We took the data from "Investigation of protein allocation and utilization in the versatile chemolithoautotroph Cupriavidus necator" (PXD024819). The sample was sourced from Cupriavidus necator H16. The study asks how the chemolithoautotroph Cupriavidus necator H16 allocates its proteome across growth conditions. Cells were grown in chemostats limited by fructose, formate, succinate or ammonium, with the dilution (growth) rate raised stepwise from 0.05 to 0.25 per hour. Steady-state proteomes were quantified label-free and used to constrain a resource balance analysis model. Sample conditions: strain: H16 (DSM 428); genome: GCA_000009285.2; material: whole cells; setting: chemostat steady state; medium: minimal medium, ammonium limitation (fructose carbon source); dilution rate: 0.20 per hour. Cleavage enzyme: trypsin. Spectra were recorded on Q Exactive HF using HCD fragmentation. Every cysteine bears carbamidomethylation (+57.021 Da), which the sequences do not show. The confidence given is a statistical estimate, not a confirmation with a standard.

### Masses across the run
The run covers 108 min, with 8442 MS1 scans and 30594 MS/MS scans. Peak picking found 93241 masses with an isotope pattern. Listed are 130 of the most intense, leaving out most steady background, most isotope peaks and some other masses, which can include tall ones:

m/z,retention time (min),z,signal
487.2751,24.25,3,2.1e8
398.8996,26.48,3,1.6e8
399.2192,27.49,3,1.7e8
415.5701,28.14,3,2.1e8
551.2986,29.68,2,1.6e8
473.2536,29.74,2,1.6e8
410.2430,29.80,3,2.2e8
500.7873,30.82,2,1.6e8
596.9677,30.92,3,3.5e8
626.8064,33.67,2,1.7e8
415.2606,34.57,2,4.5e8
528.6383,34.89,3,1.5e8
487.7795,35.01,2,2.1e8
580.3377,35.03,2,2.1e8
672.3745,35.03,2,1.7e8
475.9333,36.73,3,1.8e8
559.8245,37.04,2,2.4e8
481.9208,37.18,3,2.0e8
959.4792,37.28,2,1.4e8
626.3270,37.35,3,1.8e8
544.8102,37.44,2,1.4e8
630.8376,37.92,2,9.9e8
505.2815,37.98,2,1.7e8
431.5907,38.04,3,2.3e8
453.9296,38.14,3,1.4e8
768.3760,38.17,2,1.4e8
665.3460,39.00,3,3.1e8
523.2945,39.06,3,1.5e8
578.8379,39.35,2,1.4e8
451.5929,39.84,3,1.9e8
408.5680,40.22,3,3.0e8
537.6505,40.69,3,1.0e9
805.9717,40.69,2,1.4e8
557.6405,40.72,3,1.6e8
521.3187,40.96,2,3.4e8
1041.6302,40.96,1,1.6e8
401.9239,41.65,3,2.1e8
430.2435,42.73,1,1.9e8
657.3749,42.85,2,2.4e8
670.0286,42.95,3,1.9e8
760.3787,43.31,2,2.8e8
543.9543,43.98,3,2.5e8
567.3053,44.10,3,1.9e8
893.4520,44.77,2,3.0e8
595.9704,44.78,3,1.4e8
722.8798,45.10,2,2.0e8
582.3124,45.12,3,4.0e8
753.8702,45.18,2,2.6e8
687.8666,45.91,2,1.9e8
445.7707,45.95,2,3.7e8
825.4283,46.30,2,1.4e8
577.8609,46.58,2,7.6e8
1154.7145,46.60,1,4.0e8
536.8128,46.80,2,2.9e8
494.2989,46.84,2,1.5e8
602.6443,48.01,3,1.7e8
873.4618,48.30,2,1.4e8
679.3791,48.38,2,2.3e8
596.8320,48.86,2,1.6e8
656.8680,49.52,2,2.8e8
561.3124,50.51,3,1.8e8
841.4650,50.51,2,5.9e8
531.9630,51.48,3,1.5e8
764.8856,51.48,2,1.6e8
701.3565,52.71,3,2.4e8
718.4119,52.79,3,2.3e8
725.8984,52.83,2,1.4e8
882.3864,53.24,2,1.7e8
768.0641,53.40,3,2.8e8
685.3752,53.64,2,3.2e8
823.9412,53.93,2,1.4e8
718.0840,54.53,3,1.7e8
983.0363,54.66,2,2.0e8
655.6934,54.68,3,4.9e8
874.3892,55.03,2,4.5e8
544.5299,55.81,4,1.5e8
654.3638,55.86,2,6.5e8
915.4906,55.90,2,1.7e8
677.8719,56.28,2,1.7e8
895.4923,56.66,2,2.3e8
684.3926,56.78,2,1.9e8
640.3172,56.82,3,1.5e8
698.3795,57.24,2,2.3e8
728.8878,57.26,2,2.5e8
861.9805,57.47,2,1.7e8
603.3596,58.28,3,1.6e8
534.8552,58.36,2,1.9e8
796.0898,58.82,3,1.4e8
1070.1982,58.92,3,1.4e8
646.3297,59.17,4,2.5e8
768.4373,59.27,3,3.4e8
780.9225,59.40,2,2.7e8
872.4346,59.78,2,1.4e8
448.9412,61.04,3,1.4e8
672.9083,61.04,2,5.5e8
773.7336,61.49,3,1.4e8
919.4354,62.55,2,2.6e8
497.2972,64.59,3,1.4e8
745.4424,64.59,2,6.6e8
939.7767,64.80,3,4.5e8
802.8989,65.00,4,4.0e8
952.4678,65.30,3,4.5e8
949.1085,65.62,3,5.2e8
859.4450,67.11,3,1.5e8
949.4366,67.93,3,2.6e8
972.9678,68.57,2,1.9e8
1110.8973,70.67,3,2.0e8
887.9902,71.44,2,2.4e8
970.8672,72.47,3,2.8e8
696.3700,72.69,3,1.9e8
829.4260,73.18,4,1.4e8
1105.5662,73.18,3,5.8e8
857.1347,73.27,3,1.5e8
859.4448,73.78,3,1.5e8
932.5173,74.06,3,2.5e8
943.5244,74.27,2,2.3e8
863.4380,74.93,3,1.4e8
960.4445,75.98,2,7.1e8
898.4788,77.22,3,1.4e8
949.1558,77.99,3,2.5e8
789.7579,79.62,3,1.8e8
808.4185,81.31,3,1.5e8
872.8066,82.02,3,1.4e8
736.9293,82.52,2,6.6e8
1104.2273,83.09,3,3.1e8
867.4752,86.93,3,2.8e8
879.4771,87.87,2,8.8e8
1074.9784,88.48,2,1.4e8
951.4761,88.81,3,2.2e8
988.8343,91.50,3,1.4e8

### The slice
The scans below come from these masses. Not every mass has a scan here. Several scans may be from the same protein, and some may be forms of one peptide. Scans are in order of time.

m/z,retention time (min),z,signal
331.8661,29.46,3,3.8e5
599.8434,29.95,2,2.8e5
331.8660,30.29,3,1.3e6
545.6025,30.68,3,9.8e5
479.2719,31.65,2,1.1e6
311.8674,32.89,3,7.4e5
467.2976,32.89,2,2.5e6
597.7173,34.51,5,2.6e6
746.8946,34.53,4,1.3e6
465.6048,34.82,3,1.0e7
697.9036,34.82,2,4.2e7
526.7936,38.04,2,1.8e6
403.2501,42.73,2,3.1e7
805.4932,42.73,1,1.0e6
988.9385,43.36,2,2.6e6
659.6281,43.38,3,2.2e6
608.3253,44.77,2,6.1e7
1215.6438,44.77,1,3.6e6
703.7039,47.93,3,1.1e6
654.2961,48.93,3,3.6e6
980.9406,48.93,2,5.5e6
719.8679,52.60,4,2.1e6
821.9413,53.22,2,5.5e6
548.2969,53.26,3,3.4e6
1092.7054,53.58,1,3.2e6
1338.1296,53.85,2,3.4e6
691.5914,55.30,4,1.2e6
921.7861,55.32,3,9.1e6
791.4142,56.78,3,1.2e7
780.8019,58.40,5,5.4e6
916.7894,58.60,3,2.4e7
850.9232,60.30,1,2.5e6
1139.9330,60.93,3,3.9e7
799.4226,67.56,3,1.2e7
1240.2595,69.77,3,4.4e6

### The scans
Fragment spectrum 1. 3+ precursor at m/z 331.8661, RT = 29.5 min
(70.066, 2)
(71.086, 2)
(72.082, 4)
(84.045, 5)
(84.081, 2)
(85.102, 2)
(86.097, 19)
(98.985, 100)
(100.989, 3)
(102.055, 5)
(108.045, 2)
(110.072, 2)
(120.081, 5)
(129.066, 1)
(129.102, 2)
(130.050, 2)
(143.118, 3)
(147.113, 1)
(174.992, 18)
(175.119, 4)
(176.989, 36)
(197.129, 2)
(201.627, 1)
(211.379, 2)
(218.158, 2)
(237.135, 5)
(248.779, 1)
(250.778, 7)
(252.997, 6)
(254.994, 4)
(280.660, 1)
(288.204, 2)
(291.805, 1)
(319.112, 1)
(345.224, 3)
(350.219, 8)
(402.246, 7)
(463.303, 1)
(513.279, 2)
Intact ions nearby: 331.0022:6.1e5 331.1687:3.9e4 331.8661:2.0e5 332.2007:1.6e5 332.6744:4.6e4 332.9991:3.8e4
Match: VHLLEGGLR (99%)
From: Rhodanese-related sulfurtransferase (H16_B1862, Q0K030)
Fragment annotation: Imm-V 72.082; Imm-E-H2O 84.045; Imm-L/I 86.097; Imm-E 102.055; Imm-H 110.072; y1 175.119; y4^2 201.627; b2 237.135; y2 288.204; y3 345.224; b3 350.219; y4 402.246; b4 463.303; y5-H2O 513.279

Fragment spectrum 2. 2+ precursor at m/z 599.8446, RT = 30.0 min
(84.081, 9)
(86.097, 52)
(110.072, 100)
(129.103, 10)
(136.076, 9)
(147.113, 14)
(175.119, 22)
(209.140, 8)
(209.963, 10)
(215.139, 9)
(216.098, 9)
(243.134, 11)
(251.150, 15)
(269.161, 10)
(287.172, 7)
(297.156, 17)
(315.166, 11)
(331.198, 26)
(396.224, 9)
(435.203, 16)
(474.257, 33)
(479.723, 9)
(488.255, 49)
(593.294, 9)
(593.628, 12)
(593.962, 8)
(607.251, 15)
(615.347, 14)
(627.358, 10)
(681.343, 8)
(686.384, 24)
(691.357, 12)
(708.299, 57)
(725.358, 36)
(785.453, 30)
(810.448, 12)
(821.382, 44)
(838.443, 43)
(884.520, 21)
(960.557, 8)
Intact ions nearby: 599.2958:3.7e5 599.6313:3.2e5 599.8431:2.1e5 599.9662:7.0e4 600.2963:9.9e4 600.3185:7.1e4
Match: AGSVVVAGNLPSK (99%)
From: 2,3,4,5-tetrahydropyridine-2,6-dicarboxylate N-succinyltransferase (dapD, Q0KA05)
Fragment annotation: Imm-K-NH3 84.081; Imm-L/I 86.097; y1-H2O 129.103; y1 147.113; b3 216.098; a4 287.172; b4-H2O 297.156; b4 315.166; y3 331.198; b5-H2O 396.224; y6 615.347; y7 686.384; y8 785.453; y9 884.520

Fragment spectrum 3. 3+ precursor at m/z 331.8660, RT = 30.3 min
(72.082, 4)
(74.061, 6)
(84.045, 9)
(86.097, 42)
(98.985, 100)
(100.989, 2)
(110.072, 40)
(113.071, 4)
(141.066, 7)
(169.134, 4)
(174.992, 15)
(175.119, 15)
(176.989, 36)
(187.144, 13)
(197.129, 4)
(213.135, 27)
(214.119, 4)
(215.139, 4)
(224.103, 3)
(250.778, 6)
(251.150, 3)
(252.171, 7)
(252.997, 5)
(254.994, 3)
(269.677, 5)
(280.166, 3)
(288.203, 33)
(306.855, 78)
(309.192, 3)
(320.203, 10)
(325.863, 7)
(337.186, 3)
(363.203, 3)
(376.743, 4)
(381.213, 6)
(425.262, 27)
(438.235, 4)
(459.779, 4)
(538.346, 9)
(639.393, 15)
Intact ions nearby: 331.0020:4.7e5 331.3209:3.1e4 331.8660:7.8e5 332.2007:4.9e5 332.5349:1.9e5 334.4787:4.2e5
Match: VHLLEGGLR (40%)
From: Rhodanese-related sulfurtransferase (H16_B1862, Q0K030), if the peptide is right
Fragment annotation: Imm-V 72.082; Imm-E-H2O 84.045; Imm-L/I 86.097; Imm-H 110.072; y1 175.119; y2 288.203; parent-H2O^3 325.863

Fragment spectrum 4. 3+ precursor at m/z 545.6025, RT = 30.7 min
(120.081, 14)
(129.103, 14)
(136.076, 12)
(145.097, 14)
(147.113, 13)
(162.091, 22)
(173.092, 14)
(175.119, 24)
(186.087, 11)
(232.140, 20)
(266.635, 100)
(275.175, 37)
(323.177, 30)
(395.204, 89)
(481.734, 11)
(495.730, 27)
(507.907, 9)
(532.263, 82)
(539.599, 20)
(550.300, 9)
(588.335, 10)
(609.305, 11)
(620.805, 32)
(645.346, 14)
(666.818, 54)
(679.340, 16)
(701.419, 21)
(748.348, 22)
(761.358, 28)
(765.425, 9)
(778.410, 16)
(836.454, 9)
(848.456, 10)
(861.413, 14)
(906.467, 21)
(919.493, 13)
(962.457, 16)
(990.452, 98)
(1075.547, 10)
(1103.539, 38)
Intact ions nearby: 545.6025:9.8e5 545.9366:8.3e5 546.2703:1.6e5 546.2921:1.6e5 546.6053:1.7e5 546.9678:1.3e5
Match: [Delta:H(2)C(2)]-IYDRETGEIHYGR (80%)
From: 2,3,4,5-tetrahydropyridine-2,6-dicarboxylate N-succinyltransferase (dapD, Q0KA05), if the peptide is right
Fragment annotation: Imm-Y 136.076; y1 175.119; y2 232.140; y4^2 266.635; a2 275.175; y5^2 323.177; y3 395.204; b8^2 495.730; y4 532.263; parent-H2O^3 539.599; y10^2 609.305; b10^2 620.805; y5 645.346; y11^2 666.818; y12^2 748.348; b7 861.413; a8 962.457; b8 990.452; a9 1075.547; b9 1103.539

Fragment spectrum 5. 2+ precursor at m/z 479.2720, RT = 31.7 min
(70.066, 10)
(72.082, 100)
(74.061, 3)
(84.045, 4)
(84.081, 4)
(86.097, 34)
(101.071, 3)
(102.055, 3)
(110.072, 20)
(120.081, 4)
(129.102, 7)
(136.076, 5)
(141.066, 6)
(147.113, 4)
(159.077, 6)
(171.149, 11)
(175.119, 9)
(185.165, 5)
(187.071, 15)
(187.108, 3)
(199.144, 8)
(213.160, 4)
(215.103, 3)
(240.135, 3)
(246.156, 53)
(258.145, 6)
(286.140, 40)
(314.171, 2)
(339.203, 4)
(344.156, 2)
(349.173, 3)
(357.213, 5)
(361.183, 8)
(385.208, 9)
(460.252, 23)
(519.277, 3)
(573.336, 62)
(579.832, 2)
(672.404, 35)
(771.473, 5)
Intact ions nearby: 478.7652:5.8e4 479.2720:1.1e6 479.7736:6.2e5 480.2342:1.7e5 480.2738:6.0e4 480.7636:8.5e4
Match: ADVVIVDAR (99%)
From: Rhodanese-related sulfurtransferase (H16_B1862, Q0K030)
Fragment annotation: Imm-V 72.082; Imm-L/I 86.097; a2 159.077; internal VV-CO 171.149; y1 175.119; internal VI-CO 185.165; b2 187.071; internal DV-CO 187.108; internal VV 199.144; internal VI 213.160; internal DV 215.103; y2 246.156; a3 258.145; b3 286.140; internal DVV 314.171; y3-NH3 344.156; a4 357.213; y3 361.183; b4 385.208; y4 460.252; y5 573.336; y6 672.404; y7 771.473

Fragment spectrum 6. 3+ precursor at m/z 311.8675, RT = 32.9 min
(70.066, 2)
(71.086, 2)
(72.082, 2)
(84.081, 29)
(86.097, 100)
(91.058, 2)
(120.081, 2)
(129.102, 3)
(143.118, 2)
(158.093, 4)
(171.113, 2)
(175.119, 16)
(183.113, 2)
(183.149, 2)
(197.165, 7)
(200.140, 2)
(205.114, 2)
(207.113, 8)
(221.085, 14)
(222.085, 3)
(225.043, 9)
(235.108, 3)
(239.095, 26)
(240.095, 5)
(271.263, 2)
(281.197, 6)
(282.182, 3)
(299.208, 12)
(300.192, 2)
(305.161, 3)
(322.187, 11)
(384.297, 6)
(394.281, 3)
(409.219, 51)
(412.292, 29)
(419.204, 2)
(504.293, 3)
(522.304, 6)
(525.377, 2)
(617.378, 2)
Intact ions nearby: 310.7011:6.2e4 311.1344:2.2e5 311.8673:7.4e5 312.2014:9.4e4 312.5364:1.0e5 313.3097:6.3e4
Match: KAVLLSFR (99%)
From: 2,3,4,5-tetrahydropyridine-2,6-dicarboxylate N-succinyltransferase (dapD, Q0KA05)
Fragment annotation: Imm-V 72.082; Imm-K-NH3 84.081; Imm-L/I 86.097; Imm-F 120.081; internal AV-CO 143.118; y1-NH3 158.093; internal AV 171.113; y1 175.119; b2-NH3 183.113; b2 200.140; y3^2 205.114; internal SF-CO 207.113; internal SF 235.108; b3-H2O 281.197; b3-NH3 282.182; b3 299.208; y2-NH3 305.161; y2 322.187; a4 384.297; b4-H2O 394.281; y3 409.219; b4 412.292; y4-H2O 504.293; y4 522.304; b5 525.377; y5-H2O 617.378

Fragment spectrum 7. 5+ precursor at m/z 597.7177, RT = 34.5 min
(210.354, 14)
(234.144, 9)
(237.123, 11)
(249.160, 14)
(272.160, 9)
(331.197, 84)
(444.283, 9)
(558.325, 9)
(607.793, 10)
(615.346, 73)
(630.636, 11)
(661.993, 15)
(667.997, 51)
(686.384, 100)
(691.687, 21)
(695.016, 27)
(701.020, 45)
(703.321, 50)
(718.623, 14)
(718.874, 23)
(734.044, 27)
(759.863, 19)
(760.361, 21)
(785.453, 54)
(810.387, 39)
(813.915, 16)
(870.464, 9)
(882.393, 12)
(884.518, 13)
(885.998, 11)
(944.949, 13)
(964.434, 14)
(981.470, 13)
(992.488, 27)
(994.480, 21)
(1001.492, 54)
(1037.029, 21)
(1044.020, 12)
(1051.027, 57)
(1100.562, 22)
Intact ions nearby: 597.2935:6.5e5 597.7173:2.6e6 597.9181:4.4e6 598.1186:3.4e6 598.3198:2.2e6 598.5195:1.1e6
Relative to scan 2, the neutral mass is about 1785.88 Da heavier. Shared peaks include scan 2's y3, y6, y7, y8 and y9.
Match: IYDRETGEIHYGRVPAGSVVVAGNLPSK (90%)
From: 2,3,4,5-tetrahydropyridine-2,6-dicarboxylate N-succinyltransferase (dapD, Q0KA05)
Fragment annotation: y2 234.144; a2 249.160; y3 331.197; y4 444.283; y5 558.325; b10^2 607.793; y6 615.346; b18^3 667.997; y7 686.384; b19^3 701.020; b20^3 734.044; b6-H2O 760.361; y8 785.453; y9 884.518; y18^2 885.998; b8 964.434; b18-H2O^2 992.488; b18^2 1001.492; b19^2 1051.027; b20^2 1100.562

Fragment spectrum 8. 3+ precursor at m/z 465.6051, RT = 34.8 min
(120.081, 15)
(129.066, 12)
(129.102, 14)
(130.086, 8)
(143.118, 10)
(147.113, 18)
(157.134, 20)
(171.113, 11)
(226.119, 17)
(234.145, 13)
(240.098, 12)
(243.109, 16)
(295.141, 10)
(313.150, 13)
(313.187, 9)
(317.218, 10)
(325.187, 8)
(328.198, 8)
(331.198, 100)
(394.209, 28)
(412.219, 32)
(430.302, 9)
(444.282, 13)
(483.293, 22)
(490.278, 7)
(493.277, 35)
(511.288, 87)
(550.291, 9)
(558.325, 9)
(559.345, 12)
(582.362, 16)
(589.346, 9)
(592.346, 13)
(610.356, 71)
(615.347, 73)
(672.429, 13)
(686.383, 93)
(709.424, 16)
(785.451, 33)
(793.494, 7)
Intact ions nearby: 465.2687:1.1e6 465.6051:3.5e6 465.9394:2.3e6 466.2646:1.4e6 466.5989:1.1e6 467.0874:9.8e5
Against scan 2, this peptide measures about 196.12 Da heavier. Recurring here: that scan's y1, y3, y6, y7 and y8. Shifted by that mass: that scan's b3 to 412.219 (b5 here), b4 to 511.288 (b6 here).
Match: VPAGSVVVAGNLPSK (98%)
From: 2,3,4,5-tetrahydropyridine-2,6-dicarboxylate N-succinyltransferase (dapD, Q0KA05)
Fragment annotation: internal AG 129.066; y1-H2O 129.102; y1-NH3 130.086; internal VA-CO 143.118; y1 147.113; internal VA 171.113; internal PAG 226.119; y2 234.145; internal AGN 243.109; internal PAGS 313.150; y3-H2O 313.187; b4 325.187; y3 331.198; b5-H2O 394.209; b5 412.219; y4 444.282; y10-H2O^2 483.293; b6-H2O 493.277; b6 511.288; y5 558.325; a7 582.362; b7-H2O 592.346; b7 610.356; y6 615.347; y7 686.383; b8 709.424; y8 785.451

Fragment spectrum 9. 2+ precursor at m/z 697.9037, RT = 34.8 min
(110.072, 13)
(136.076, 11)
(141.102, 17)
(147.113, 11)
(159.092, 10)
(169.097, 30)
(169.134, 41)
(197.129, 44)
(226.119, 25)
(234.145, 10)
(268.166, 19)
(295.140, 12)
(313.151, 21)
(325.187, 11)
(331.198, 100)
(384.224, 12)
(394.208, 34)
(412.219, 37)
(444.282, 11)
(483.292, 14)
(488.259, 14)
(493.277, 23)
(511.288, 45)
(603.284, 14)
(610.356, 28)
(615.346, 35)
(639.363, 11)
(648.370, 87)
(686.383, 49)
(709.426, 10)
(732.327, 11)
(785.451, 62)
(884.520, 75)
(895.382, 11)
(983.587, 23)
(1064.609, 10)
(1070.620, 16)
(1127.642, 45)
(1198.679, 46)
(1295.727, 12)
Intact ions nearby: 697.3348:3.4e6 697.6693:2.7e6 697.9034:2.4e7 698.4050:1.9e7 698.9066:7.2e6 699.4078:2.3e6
The same neutral mass as scan 8, at another charge and at about the same time. Shared peaks include that scan's b8, y1, y2, y3, y4, y6, y7 and y8.
Match: VPAGSVVVAGNLPSK (99%)
From: 2,3,4,5-tetrahydropyridine-2,6-dicarboxylate N-succinyltransferase (dapD, Q0KA05)
Fragment annotation: internal PA-CO 141.102; y1 147.113; internal PA 169.097; a2 169.134; b2 197.129; internal PAG 226.119; y2 234.145; b3 268.166; internal PAGS 313.151; b4 325.187; y3 331.198; y8-H2O^2 384.224; b5-H2O 394.208; b5 412.219; y4 444.282; y10-H2O^2 483.292; b6-H2O 493.277; b6 511.288; b7 610.356; y6 615.346; y14-H2O^2 639.363; y14^2 648.370; y7 686.383; b8 709.426; y8 785.451; y9 884.520; y10 983.587; b12 1064.609; y11 1070.620; y12 1127.642; y13 1198.679; y14 1295.727

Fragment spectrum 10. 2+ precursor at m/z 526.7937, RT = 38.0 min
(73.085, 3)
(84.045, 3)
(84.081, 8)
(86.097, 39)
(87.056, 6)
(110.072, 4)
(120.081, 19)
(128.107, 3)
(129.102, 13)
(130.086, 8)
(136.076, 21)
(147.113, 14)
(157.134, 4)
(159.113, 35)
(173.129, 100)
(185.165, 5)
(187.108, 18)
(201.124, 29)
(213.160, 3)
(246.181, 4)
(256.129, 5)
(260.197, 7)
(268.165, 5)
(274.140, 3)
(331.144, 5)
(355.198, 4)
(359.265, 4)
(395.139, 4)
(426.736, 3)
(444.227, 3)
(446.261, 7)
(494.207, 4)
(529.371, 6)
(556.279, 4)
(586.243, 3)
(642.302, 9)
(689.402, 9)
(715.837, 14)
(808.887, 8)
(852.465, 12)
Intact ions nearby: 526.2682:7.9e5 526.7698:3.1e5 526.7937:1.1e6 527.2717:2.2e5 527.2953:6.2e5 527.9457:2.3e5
Match: SLYCAVIVK (99%)
From: 2,3,4,5-tetrahydropyridine-2,6-dicarboxylate N-succinyltransferase (dapD, Q0KA05)
Fragment annotation: Imm-K-NH3 84.081; Imm-L/I 86.097; y1-H2O 129.102; y1-NH3 130.086; Imm-Y 136.076; y1 147.113; a2 173.129; internal VI-CO 185.165; b2 201.124; internal VI 213.160; y2 246.181; internal CAV 331.144; y3 359.265; internal YCA 395.139; y7^2 426.736; internal CAVI 444.227; internal YCAV 494.207; y5 529.371; y6 689.402; y7 852.465

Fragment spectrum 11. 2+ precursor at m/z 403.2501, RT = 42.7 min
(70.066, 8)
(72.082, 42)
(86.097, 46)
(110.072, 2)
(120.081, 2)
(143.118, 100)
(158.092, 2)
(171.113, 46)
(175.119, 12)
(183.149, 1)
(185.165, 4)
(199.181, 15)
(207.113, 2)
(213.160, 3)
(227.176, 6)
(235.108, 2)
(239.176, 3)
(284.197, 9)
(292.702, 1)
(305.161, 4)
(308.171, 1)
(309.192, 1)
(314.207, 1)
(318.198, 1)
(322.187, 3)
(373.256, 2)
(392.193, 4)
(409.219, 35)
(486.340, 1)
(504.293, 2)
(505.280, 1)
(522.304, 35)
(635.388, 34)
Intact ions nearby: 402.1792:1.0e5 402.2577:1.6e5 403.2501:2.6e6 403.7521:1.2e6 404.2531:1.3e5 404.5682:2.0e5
Compared with scan 6, the neutral mass is about 128.10 Da lighter. The peaks in common include scan 6's y1, y2, y3 and y4. Moved by the same mass: scan 6's b3 to 171.113 (b2 here), b4 to 284.197 (b3 here).
Match: AVLLSFR (99%)
From: 2,3,4,5-tetrahydropyridine-2,6-dicarboxylate N-succinyltransferase (dapD, Q0KA05)
Fragment annotation: Imm-V 72.082; Imm-L/I 86.097; Imm-F 120.081; a2 143.118; y1-NH3 158.092; b2 171.113; y1 175.119; internal VL-CO 185.165; internal LL-CO 199.181; internal SF-CO 207.113; internal VL 213.160; internal LL 227.176; internal SF 235.108; b3 284.197; y2-NH3 305.161; y5-H2O^2 309.192; internal LLS 314.207; y5^2 318.198; y2 322.187; y3-NH3 392.193; y3 409.219; y4-H2O 504.293; y4-NH3 505.280; y4 522.304; y5 635.388

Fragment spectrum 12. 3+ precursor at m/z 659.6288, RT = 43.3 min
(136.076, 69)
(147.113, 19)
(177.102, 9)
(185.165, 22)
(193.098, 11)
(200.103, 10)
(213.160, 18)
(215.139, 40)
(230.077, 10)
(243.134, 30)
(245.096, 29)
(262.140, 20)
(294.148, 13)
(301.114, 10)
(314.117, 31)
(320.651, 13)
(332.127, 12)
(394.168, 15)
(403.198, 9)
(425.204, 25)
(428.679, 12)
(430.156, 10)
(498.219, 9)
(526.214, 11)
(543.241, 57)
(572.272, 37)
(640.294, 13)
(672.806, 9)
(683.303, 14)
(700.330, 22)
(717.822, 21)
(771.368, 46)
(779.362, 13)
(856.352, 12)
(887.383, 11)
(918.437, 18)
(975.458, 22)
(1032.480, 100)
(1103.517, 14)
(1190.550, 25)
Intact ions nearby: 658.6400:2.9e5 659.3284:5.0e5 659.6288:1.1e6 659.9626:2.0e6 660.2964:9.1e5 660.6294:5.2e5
Match: LEDNAPM[Oxidation]SAGGFAQFYDK (99%)
From: 2,3,4,5-tetrahydropyridine-2,6-dicarboxylate N-succinyltransferase (dapD, Q0KA05)
Fragment annotation: Imm-Y 136.076; y1 147.113; internal AQ 200.103; a2 215.139; internal DN 230.077; b2 243.134; internal PM[Oxidation] 245.096; y2 262.140; internal DNA 301.114; internal PM[Oxidation]S-H2O 314.117; internal PM[Oxidation]S 332.127; y3 425.204; internal EDNA 430.156; b5-NH3 526.214; b5 543.241; y4 572.272; b6 640.294; y5-NH3 683.303; y5 700.330; y13^2 717.822; y6 771.368; b8-H2O 856.352; y7 918.437; y8 975.458; y9 1032.480; y10 1103.517; y11 1190.550

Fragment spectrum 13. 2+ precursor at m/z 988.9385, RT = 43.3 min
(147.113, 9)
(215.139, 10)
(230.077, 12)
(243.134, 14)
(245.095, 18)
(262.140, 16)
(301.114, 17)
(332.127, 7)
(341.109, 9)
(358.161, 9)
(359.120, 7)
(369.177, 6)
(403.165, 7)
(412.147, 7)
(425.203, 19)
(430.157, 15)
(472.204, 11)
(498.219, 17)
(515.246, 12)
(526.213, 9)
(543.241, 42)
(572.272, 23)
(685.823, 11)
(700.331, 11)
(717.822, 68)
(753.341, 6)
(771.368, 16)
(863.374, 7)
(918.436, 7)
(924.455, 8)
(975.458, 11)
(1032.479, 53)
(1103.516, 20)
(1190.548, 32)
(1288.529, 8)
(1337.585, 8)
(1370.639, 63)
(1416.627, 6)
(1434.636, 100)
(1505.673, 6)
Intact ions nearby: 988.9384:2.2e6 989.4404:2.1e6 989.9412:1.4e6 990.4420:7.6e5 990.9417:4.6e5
The same neutral mass as scan 12, in a different charge state and at about the same time. The peaks in common include that scan's y5, y6, y7, y8, y9, y10, y11 and y13^2.
Match: LEDNAPM[Oxidation]SAGGFAQFYDK (99%)
From: 2,3,4,5-tetrahydropyridine-2,6-dicarboxylate N-succinyltransferase (dapD, Q0KA05)
Fragment annotation: y1 147.113; a2 215.139; internal DN 230.077; b2 243.134; internal PM[Oxidation] 245.095; y2 262.140; internal DNA 301.114; internal PM[Oxidation]S 332.127; internal EDN-H2O 341.109; b3 358.161; internal EDN 359.120; internal APM[Oxidation]S 403.165; y3 425.203; internal EDNA 430.157; b4 472.204; a5 515.246; b5-NH3 526.213; b5 543.241; y4 572.272; y13-CH4SO^2 685.823; y5 700.331; y13^2 717.822; y14^2 753.341; y6 771.368; y7 918.436; y8 975.458; y9 1032.479; y10 1103.516; y11 1190.548; y12 1337.585; y13-CH4SO 1370.639; y13-H2O 1416.627; y13 1434.636; y14 1505.673

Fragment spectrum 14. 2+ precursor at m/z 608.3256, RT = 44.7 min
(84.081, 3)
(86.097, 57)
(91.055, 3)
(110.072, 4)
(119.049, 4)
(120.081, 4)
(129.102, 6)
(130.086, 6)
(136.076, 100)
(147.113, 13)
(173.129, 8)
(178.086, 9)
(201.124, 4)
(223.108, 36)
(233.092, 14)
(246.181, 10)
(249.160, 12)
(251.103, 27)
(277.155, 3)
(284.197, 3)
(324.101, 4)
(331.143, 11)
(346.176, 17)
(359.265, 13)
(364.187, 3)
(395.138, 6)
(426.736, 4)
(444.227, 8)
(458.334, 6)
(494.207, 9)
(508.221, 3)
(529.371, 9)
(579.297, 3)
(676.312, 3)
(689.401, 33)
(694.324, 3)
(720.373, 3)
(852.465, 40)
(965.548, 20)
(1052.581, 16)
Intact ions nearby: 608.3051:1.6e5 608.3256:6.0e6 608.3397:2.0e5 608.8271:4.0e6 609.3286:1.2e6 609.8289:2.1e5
Against scan 10, this peptide measures about 163.06 Da heavier. Recurring here: that scan's y1, y2, y3, y5, y6, y7 and y7^2. Shifted by that mass: scan 10's b2 to 364.187 (b3 here).
Match: YSLYCAVIVK (99%)
From: 2,3,4,5-tetrahydropyridine-2,6-dicarboxylate N-succinyltransferase (dapD, Q0KA05)
Fragment annotation: Imm-K-NH3 84.081; Imm-L/I 86.097; y1-H2O 129.102; y1-NH3 130.086; Imm-Y 136.076; y1 147.113; internal SL-CO 173.129; internal SL 201.124; a2 223.108; b2-H2O 233.092; y2 246.181; internal LY-CO 249.160; b2 251.103; internal LY 277.155; internal AVI 284.197; internal YC 324.101; internal CAV 331.143; b3-H2O 346.176; y3 359.265; b3 364.187; internal YCA 395.138; y7^2 426.736; internal CAVI 444.227; y4 458.334; internal YCAV 494.207; internal LYCA 508.221; y5 529.371; y6 689.401; y7 852.465; y8 965.548; y9 1052.581

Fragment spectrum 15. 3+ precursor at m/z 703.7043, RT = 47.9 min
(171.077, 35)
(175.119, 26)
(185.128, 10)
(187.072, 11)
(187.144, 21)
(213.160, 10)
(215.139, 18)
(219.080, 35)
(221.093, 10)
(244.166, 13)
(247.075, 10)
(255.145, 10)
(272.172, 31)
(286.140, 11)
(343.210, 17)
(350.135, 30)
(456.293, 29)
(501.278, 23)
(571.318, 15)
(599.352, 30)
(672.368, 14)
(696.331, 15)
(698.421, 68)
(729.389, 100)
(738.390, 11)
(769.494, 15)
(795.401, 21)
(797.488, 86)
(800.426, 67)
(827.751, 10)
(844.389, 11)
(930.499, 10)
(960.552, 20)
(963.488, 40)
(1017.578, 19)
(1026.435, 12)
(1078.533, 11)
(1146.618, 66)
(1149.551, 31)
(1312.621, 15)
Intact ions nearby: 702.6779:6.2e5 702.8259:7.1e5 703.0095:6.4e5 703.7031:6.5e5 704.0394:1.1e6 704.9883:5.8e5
Match: RDTLIVVYGEYAGTDLAPR (99%)
From: Rhodanese-related sulfurtransferase (H16_B1862, Q0K030)
Fragment annotation: y1 175.119; internal LA 185.128; internal GE 187.072; internal TL-CO 187.144; internal IV 213.160; internal TL 215.139; internal YG 221.093; y2-NH3 255.145; y2 272.172; y3 343.210; internal YGE 350.135; y4 456.293; y5 571.318; b5 599.352; y6 672.368; b6 698.421; y7 729.389; a7 769.494; b7 797.488; y8 800.426; b8 960.552; y9 963.488; b9 1017.578; b10 1146.618; y11 1149.551; y12 1312.621

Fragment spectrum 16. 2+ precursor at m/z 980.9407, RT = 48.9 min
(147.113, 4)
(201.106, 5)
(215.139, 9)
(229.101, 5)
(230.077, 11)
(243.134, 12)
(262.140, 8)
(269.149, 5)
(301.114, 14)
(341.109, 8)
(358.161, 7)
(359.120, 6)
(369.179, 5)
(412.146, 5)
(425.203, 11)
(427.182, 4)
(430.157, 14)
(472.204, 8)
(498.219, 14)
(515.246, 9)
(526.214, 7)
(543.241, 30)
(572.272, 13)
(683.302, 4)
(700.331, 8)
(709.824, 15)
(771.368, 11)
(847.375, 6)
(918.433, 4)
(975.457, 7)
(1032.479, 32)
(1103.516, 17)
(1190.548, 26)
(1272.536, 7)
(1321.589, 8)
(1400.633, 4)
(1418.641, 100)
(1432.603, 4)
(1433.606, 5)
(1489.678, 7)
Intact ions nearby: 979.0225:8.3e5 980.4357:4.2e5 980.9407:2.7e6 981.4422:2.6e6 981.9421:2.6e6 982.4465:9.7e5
Against scan 13, the neutral mass is about 16.00 Da lighter. Recurring here: scan 13's y4, y5, y6, y7, y8, y9, y10 and y11. Moved by the same mass, divided by the ion's charge: scan 13's y12 to 1321.589, y13 to 1418.641, y13^2 to 709.824, y14 to 1489.678.
Match: LEDNAPMSAGGFAQFYDK (99%)
From: 2,3,4,5-tetrahydropyridine-2,6-dicarboxylate N-succinyltransferase (dapD, Q0KA05)
Fragment annotation: y1 147.113; internal PM-CO 201.106; a2 215.139; internal PM 229.101; internal DN 230.077; b2 243.134; y2 262.140; internal DNA 301.114; internal EDN-H2O 341.109; b3 358.161; internal EDN 359.120; y3 425.203; internal EDNA 430.157; b4 472.204; a5 515.246; b5-NH3 526.214; b5 543.241; y4 572.272; y5-NH3 683.302; y5 700.331; y13^2 709.824; y6 771.368; y7 918.433; y8 975.457; y9 1032.479; y10 1103.516; y11 1190.548; y12 1321.589; y13-H2O 1400.633; y13 1418.641; y14 1489.678

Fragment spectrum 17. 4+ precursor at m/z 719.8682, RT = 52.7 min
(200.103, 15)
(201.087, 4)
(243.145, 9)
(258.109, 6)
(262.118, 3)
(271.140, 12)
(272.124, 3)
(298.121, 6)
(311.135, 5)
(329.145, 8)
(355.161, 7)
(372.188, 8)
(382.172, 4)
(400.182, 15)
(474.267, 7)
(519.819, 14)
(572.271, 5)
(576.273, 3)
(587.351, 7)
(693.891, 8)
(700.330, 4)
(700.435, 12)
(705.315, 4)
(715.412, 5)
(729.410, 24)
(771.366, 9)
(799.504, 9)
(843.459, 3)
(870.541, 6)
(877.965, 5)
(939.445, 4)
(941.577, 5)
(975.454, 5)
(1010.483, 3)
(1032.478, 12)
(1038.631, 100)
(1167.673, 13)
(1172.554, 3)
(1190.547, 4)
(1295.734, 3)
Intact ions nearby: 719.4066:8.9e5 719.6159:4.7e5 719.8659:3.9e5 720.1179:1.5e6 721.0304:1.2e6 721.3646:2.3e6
Match: KAVLLSFRLEDNAPMSAGGFAQFYDK with an M+1 precursor (90%)
From: 2,3,4,5-tetrahydropyridine-2,6-dicarboxylate N-succinyltransferase (dapD, Q0KA05)
Fragment annotation: internal GGF 262.118; y4 572.271; b12^2 693.891; y5 700.330; b13^2 729.410; y6 771.366; b15^2 843.459; b16-H2O^2 877.965; y8 975.454; y9 1032.478; y11 1190.547

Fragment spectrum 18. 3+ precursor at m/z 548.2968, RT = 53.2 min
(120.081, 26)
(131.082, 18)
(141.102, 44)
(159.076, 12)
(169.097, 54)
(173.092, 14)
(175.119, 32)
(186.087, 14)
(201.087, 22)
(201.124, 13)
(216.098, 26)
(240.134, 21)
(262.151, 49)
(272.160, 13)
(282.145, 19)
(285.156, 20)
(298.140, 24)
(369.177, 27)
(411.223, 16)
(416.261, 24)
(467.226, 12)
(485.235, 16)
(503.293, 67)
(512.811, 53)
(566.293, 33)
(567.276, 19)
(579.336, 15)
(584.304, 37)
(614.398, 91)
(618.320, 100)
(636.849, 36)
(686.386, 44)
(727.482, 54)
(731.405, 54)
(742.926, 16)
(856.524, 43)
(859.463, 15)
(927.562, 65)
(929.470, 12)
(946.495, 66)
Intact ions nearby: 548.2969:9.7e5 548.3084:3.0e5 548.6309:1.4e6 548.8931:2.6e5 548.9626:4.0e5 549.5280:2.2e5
Match: EAVANVISQLDSGALR (99%)
From: 2,3,4,5-tetrahydropyridine-2,6-dicarboxylate N-succinyltransferase (dapD, Q0KA05)
Fragment annotation: a2 173.092; y1 175.119; internal AN 186.087; b2 201.087; internal IS 201.124; internal SQ 216.098; a3 272.160; b3-H2O 282.145; internal VAN 285.156; y4 416.261; b5-H2O 467.226; b5 485.235; y5 503.293; b6-H2O 566.293; b6-NH3 567.276; b6 584.304; y6 618.320; y12^2 636.849; y7 731.405; y8 859.463; y9-NH3 929.470; y9 946.495

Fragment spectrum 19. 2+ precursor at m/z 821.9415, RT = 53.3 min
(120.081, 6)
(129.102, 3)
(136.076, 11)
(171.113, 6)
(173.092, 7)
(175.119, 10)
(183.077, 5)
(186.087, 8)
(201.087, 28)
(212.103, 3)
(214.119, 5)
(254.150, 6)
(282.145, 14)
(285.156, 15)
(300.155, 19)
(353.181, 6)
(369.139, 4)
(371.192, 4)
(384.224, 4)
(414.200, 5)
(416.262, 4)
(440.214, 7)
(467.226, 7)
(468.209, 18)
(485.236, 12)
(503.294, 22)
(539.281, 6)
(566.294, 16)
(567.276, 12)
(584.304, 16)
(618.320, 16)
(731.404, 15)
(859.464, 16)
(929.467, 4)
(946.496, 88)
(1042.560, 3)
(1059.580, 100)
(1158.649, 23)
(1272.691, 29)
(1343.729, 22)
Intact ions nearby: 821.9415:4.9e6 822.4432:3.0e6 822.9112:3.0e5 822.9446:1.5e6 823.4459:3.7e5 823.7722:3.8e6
Same neutral mass as scan 18, at another charge and at about the same time. Recurring here: that scan's b6, y1, y4, y5, y6, y7, y8 and y9.
Match: EAVANVISQLDSGALR (99%)
From: 2,3,4,5-tetrahydropyridine-2,6-dicarboxylate N-succinyltransferase (dapD, Q0KA05)
Fragment annotation: internal AV 171.113; a2 173.092; y1 175.119; b2-H2O 183.077; internal AN 186.087; b2 201.087; internal NV 214.119; b3-H2O 282.145; internal VAN 285.156; b3 300.155; b4-H2O 353.181; b4 371.192; internal VANV 384.224; y4 416.262; b5-H2O 467.226; b5-NH3 468.209; b5 485.236; y5 503.294; b6-H2O 566.294; b6-NH3 567.276; b6 584.304; y6 618.320; y7 731.404; y8 859.464; y9-NH3 929.467; y9 946.496; y10-NH3 1042.560; y10 1059.580; y11 1158.649; y12 1272.691; y13 1343.729

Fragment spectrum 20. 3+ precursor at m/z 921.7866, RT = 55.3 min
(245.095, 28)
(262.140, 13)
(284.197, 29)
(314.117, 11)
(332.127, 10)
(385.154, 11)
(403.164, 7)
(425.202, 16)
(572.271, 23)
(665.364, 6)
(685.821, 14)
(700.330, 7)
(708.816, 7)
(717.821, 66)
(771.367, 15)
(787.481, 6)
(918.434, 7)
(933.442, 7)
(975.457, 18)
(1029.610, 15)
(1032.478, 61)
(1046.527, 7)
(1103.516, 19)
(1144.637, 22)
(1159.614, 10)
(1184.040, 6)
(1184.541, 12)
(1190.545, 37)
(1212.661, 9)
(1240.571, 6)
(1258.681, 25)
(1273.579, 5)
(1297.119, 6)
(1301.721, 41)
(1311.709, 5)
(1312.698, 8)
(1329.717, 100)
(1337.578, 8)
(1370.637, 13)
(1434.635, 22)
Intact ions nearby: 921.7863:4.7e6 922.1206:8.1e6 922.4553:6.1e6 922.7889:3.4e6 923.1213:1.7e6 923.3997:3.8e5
Against scan 12, the neutral mass is about 786.47 Da heavier. Shared peaks include that scan's y5, y6, y7, y8, y9, y10, y11 and y13^2. Shifted by that mass: scan 12's b2 to 1029.610 (b9 here), b5 to 1329.717 (b12 here).
Match: AVLLSFRLEDNAPM[Oxidation]SAGGFAQFYDK (99%)
From: 2,3,4,5-tetrahydropyridine-2,6-dicarboxylate N-succinyltransferase (dapD, Q0KA05)
Fragment annotation: internal PM[Oxidation] 245.095; y2 262.140; b3 284.197; internal PM[Oxidation]S-H2O 314.117; internal PM[Oxidation]S 332.127; internal APM[Oxidation]S 403.164; y3 425.202; y4 572.271; b12^2 665.364; y13-CH4SO^2 685.821; y5 700.330; y13-H2O^2 708.816; y13^2 717.821; y6 771.367; b7 787.481; y7 918.434; y8 975.457; b9 1029.610; y9 1032.478; y10 1103.516; b10 1144.637; y21^2 1184.040; y21^2 iso1 1184.541; y11 1190.545; y22^2 1240.571; b11 1258.681; y12-CH4SO 1273.579; y23^2 1297.119; a12 1301.721; b12-H2O 1311.709; b12-NH3 1312.698; b12 1329.717; y12 1337.578; y13-CH4SO 1370.637; y13 1434.635

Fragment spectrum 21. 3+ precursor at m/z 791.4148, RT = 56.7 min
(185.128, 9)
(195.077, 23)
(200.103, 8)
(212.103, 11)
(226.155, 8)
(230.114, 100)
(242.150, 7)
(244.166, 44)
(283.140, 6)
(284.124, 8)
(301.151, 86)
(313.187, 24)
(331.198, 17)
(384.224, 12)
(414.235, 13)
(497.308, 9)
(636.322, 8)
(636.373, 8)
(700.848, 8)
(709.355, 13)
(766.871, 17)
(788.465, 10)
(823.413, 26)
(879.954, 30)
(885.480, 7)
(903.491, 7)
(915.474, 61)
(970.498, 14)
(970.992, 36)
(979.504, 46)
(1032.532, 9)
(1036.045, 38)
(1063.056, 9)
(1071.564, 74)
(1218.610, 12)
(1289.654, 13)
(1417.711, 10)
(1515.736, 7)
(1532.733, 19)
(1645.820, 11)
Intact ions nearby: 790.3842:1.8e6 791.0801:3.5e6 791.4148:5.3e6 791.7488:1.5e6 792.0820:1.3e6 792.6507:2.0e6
Match: TQALQALIDQAWEDRTSLSPK with an M+1 precursor (99%)
From: 2,3,4,5-tetrahydropyridine-2,6-dicarboxylate N-succinyltransferase (dapD, Q0KA05)
Fragment annotation: internal AL 185.128; internal QA 200.103; b2-H2O 212.103; y2-H2O 226.155; b2 230.114; internal LQ 242.150; y2 244.166; b3-H2O 283.140; b3-NH3 284.124; b3 301.151; y3-H2O 313.187; y3 331.198; internal ALQA 384.224; b4 414.235; y11-H2O^2 636.322; y12-NH3^2 700.848; y12^2 709.355; y13^2 766.871; y7 788.465; y14^2 823.413; y15^2 879.954; y8-H2O 885.480; y8 903.491; y16^2 915.474; y17-H2O^2 970.498; y17-NH3^2 970.992; y17^2 979.504; y9 1032.532; y18^2 1036.045; y19-NH3^2 1063.056; y19^2 1071.564; y10 1218.610; y11 1289.654; y12 1417.711; y13 1532.733; y14 1645.820

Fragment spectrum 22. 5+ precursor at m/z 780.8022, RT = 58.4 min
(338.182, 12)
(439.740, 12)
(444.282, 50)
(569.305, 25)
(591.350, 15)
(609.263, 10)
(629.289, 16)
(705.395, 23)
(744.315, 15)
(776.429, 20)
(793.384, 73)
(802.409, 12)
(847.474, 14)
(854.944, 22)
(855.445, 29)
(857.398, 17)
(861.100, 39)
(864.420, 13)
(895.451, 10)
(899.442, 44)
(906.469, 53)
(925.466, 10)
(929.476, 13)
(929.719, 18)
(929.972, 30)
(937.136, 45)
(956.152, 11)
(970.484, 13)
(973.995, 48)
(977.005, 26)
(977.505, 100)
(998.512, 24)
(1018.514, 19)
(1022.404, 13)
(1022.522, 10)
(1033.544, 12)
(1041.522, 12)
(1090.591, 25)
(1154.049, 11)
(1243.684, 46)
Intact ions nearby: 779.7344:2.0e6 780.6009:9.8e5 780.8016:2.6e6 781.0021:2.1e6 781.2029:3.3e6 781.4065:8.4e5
Match: ALLNHDEIALIDVREEDPFAQEHPLWAANFPLSK with an M+1 precursor (90%)
From: Rhodanese-related sulfurtransferase (H16_B1862, Q0K030)
Fragment annotation: y4 444.282; y5 591.350; y6 705.395; y7 776.429; b7 793.384; y8 847.474; y15^2 854.944; y15^2 iso1 855.445; y22^3 861.100; y23^3 899.442; b8 906.469; y24^3 937.136; b25^3 956.152; b17^2 973.995; y17^2 977.005; b9 977.505; y26^3 998.512; b18^2 1022.522; y9 1033.544; b10 1090.591; y11 1243.684

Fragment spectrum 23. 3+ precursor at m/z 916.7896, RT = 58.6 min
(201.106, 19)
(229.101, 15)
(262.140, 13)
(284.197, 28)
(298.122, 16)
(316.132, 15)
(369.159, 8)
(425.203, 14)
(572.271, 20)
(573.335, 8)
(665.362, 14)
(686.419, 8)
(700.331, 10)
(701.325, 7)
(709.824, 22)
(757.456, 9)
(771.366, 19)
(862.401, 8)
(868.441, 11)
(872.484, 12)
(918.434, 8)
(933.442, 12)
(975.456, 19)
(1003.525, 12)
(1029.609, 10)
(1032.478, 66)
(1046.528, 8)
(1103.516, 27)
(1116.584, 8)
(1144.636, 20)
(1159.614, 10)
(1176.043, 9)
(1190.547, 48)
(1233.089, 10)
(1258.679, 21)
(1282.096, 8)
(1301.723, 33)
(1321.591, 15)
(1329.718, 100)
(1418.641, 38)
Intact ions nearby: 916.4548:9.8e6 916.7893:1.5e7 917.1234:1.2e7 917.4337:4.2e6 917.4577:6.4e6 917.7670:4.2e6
Match: AVLLSFRLEDNAPMSAGGFAQFYDK with an M+1 precursor (99%)
From: 2,3,4,5-tetrahydropyridine-2,6-dicarboxylate N-succinyltransferase (dapD, Q0KA05)
Fragment annotation: internal PM-CO 201.106; internal PM 229.101; y2 262.140; b3 284.197; internal PMS-H2O 298.122; internal PMS 316.132; y3 425.203; y4 572.271; b12^2 665.362; y5 700.331; y13^2 709.824; y6 771.366; y7 918.434; y8 975.456; b9 1029.609; y9 1032.478; y10 1103.516; b10 1144.636; y21^2 1176.043; y11 1190.547; b11 1258.679; a12 1301.723; y12 1321.591; b12 1329.718; y13 1418.641

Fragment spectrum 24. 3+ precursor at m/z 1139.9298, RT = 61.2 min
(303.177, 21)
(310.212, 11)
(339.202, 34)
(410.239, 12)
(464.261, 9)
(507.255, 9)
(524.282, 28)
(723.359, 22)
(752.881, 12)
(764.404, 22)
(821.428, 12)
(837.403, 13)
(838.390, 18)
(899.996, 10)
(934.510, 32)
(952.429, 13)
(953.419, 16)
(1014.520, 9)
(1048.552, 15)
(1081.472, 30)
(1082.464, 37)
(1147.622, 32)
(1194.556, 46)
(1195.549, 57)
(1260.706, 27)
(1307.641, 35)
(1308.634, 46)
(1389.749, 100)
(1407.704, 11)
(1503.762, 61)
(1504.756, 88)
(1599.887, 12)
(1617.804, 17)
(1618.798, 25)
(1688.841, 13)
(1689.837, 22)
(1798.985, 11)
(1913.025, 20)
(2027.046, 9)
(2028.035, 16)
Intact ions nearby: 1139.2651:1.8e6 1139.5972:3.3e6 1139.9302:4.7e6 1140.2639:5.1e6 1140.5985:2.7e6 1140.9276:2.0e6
Match: NVHLSGGVGIGGVLEPLQANPVIIEDN[Deamidated]CFIGAR with an M+1 precursor (65%) or NVHLSGGVGIGGVLEPLQANPVIIEDNCFIGAR with an M+2 precursor (20%)
A deamidated peptide is hard to tell from a heavier isotope of the unmodified one.
From: 2,3,4,5-tetrahydropyridine-2,6-dicarboxylate N-succinyltransferase (dapD, Q0KA05)
Fragment annotation for the first candidate: y3 303.177; internal PVI 310.212; internal PLQ 339.202; internal PLQA 410.239; b4 464.261; internal PLQAN 524.282; y6 723.359; y13^2 752.881; b8 764.404; b9 821.428; y7 838.390; b19^2 899.996; b10 934.510; y8 953.419; y18^2 1014.520; b12 1048.552; y9 1082.464; b13 1147.622; y10 1195.549; b14 1260.706; y11 1308.634; b15 1389.749; y12 1407.704; y13 1504.756; b17 1599.887; y14 1618.798; y15 1689.837; b19 1798.985; b20 1913.025; y18 2028.035

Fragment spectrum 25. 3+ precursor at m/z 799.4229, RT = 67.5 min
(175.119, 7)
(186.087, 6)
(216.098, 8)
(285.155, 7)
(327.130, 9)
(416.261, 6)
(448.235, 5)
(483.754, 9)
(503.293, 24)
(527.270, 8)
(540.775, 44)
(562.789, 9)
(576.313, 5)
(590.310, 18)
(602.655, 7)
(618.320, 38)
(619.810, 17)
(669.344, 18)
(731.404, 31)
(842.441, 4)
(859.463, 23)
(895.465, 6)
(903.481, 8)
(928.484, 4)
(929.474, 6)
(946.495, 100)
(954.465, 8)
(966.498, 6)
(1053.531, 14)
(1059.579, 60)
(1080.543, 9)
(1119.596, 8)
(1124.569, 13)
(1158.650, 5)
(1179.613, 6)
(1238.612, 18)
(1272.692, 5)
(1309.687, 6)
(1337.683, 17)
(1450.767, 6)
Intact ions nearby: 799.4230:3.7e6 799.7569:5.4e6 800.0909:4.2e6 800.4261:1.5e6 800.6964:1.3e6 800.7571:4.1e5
Compared with scan 18, this peptide measures about 753.38 Da heavier. Shared peaks include that scan's y1, y4, y5, y6, y7, y8 and y9. Shifted by that mass: that scan's b2 to 954.465 (b9 here), b5 to 1238.612 (b12 here), b6 to 1337.683 (b13 here).
Match: SAPNDIREAVANVISQLDSGALR (99%)
From: 2,3,4,5-tetrahydropyridine-2,6-dicarboxylate N-succinyltransferase (dapD, Q0KA05)
Fragment annotation: y1 175.119; internal AN 186.087; internal SQ 216.098; internal VAN 285.155; internal PND 327.130; y4 416.261; y5 503.293; b10^2 527.270; b11^2 562.789; y6 618.320; b12^2 619.810; b13^2 669.344; y7 731.404; y8-NH3 842.441; y8 859.463; y9-H2O 928.484; y9-NH3 929.474; y9 946.495; b9 954.465; b10 1053.531; y10 1059.579; y21^2 1119.596; b11 1124.569; y11 1158.650; b12 1238.612; y12 1272.692; a13 1309.687; b13 1337.683; b14 1450.767

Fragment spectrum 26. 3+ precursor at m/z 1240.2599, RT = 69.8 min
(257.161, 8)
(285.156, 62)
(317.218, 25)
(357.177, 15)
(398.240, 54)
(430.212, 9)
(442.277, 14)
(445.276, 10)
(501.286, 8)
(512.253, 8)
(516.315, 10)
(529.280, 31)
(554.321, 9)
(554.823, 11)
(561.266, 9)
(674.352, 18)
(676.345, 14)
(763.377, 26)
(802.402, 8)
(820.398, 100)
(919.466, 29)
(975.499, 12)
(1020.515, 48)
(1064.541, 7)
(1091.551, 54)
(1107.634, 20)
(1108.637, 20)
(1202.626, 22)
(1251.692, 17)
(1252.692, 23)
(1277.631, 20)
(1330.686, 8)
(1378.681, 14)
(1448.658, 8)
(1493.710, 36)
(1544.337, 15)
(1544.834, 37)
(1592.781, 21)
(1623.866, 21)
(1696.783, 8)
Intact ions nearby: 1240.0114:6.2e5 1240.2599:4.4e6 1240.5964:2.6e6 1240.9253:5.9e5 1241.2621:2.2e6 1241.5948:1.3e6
Match: NAVLMPSYVNIGAYVDEGTMVDTWATVGSCAQIGK with an M+1 precursor (99%)
From: 2,3,4,5-tetrahydropyridine-2,6-dicarboxylate N-succinyltransferase (dapD, Q0KA05)
Fragment annotation: a3 257.161; b3 285.156; y3 317.218; b4 398.240; y4 445.276; a5 501.286; b5-NH3 512.253; y5 516.315; b5 529.280; internal PSYVN 561.266; internal PSYVNI 674.352; y6 676.345; y7 763.377; y8 820.398; y9 919.466; b9 975.499; y10 1020.515; y11 1091.551; b11 1202.626; y12 1277.631; b13 1330.686; y13 1378.681; y14 1493.710; y15 1592.781

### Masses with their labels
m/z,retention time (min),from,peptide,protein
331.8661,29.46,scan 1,VHLLEGGLR,Rhodanese-related sulfurtransferase (Q0K030)
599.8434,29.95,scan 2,AGSVVVAGNLPSK,dapD
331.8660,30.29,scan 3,VHLLEGGLR (only a guess),"Rhodanese-related sulfurtransferase (Q0K030), if the peptide is right"
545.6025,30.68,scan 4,[Delta:H(2)C(2)]-IYDRETGEIHYGR (uncertain),"dapD, if the peptide is right"
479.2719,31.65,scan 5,ADVVIVDAR,Rhodanese-related sulfurtransferase (Q0K030)
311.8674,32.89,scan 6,KAVLLSFR,dapD
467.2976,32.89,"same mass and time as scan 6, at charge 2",KAVLLSFR,dapD
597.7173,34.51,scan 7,IYDRETGEIHYGRVPAGSVVVAGNLPSK,dapD
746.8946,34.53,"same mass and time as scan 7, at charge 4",IYDRETGEIHYGRVPAGSVVVAGNLPSK,dapD
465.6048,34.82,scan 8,VPAGSVVVAGNLPSK,dapD
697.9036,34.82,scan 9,VPAGSVVVAGNLPSK,dapD
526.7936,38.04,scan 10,SLYCAVIVK,dapD
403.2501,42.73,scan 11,AVLLSFR,dapD
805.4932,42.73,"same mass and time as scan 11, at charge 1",AVLLSFR,dapD
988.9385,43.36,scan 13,LEDNAPM[Oxidation]SAGGFAQFYDK,dapD
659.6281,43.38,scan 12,LEDNAPM[Oxidation]SAGGFAQFYDK,dapD
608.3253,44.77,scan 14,YSLYCAVIVK,dapD
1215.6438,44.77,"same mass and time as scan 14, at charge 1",YSLYCAVIVK,dapD
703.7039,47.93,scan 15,RDTLIVVYGEYAGTDLAPR,Rhodanese-related sulfurtransferase (Q0K030)
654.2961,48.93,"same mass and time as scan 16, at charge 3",LEDNAPMSAGGFAQFYDK,dapD
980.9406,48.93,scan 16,LEDNAPMSAGGFAQFYDK,dapD
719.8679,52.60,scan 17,KAVLLSFRLEDNAPMSAGGFAQFYDK with an M+1 precursor,dapD
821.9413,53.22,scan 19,EAVANVISQLDSGALR,dapD
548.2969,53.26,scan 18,EAVANVISQLDSGALR,dapD
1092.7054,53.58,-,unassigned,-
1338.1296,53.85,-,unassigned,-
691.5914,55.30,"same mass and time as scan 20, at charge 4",AVLLSFRLEDNAPM[Oxidation]SAGGFAQFYDK,dapD
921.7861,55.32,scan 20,AVLLSFRLEDNAPM[Oxidation]SAGGFAQFYDK,dapD
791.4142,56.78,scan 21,TQALQALIDQAWEDRTSLSPK with an M+1 precursor,dapD
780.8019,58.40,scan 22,ALLNHDEIALIDVREEDPFAQEHPLWAANFPLSK with an M+1 precursor,Rhodanese-related sulfurtransferase (Q0K030)
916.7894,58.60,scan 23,AVLLSFRLEDNAPMSAGGFAQFYDK with an M+1 precursor,dapD
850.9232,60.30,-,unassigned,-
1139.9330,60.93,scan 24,NVHLSGGVGIGGVLEPLQANPVIIEDN[Deamidated]CFIGAR with an M+1 precursor (uncertain),dapD
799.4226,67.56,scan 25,SAPNDIREAVANVISQLDSGALR,dapD
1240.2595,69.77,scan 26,NAVLMPSYVNIGAYVDEGTMVDTWATVGSCAQIGK with an M+1 precursor,dapD

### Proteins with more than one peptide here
- Scans 1, 5, 15 and 22: 4 peptides of Rhodanese-related sulfurtransferase (H16_B1862, Q0K030). These scans cover residues 24-57, 69-87, 100-108 and 154-162 of its 540 residues. Scan 3 may belong here too.
- Scans 2, 6, 7, 8, 9, 10, 11, 12, 13, 14, 16, 17, 18, 19, 20, 21, 23, 24, 25 and 26: 15 peptides of 2,3,4,5-tetrahydropyridine-2,6-dicarboxylate N-succinyltransferase (dapD, Q0KA05). These scans cover residues 2-45, 62-87, 122-189, 216-243 and 247-256 of its 275 residues. Scan 4 may belong here too.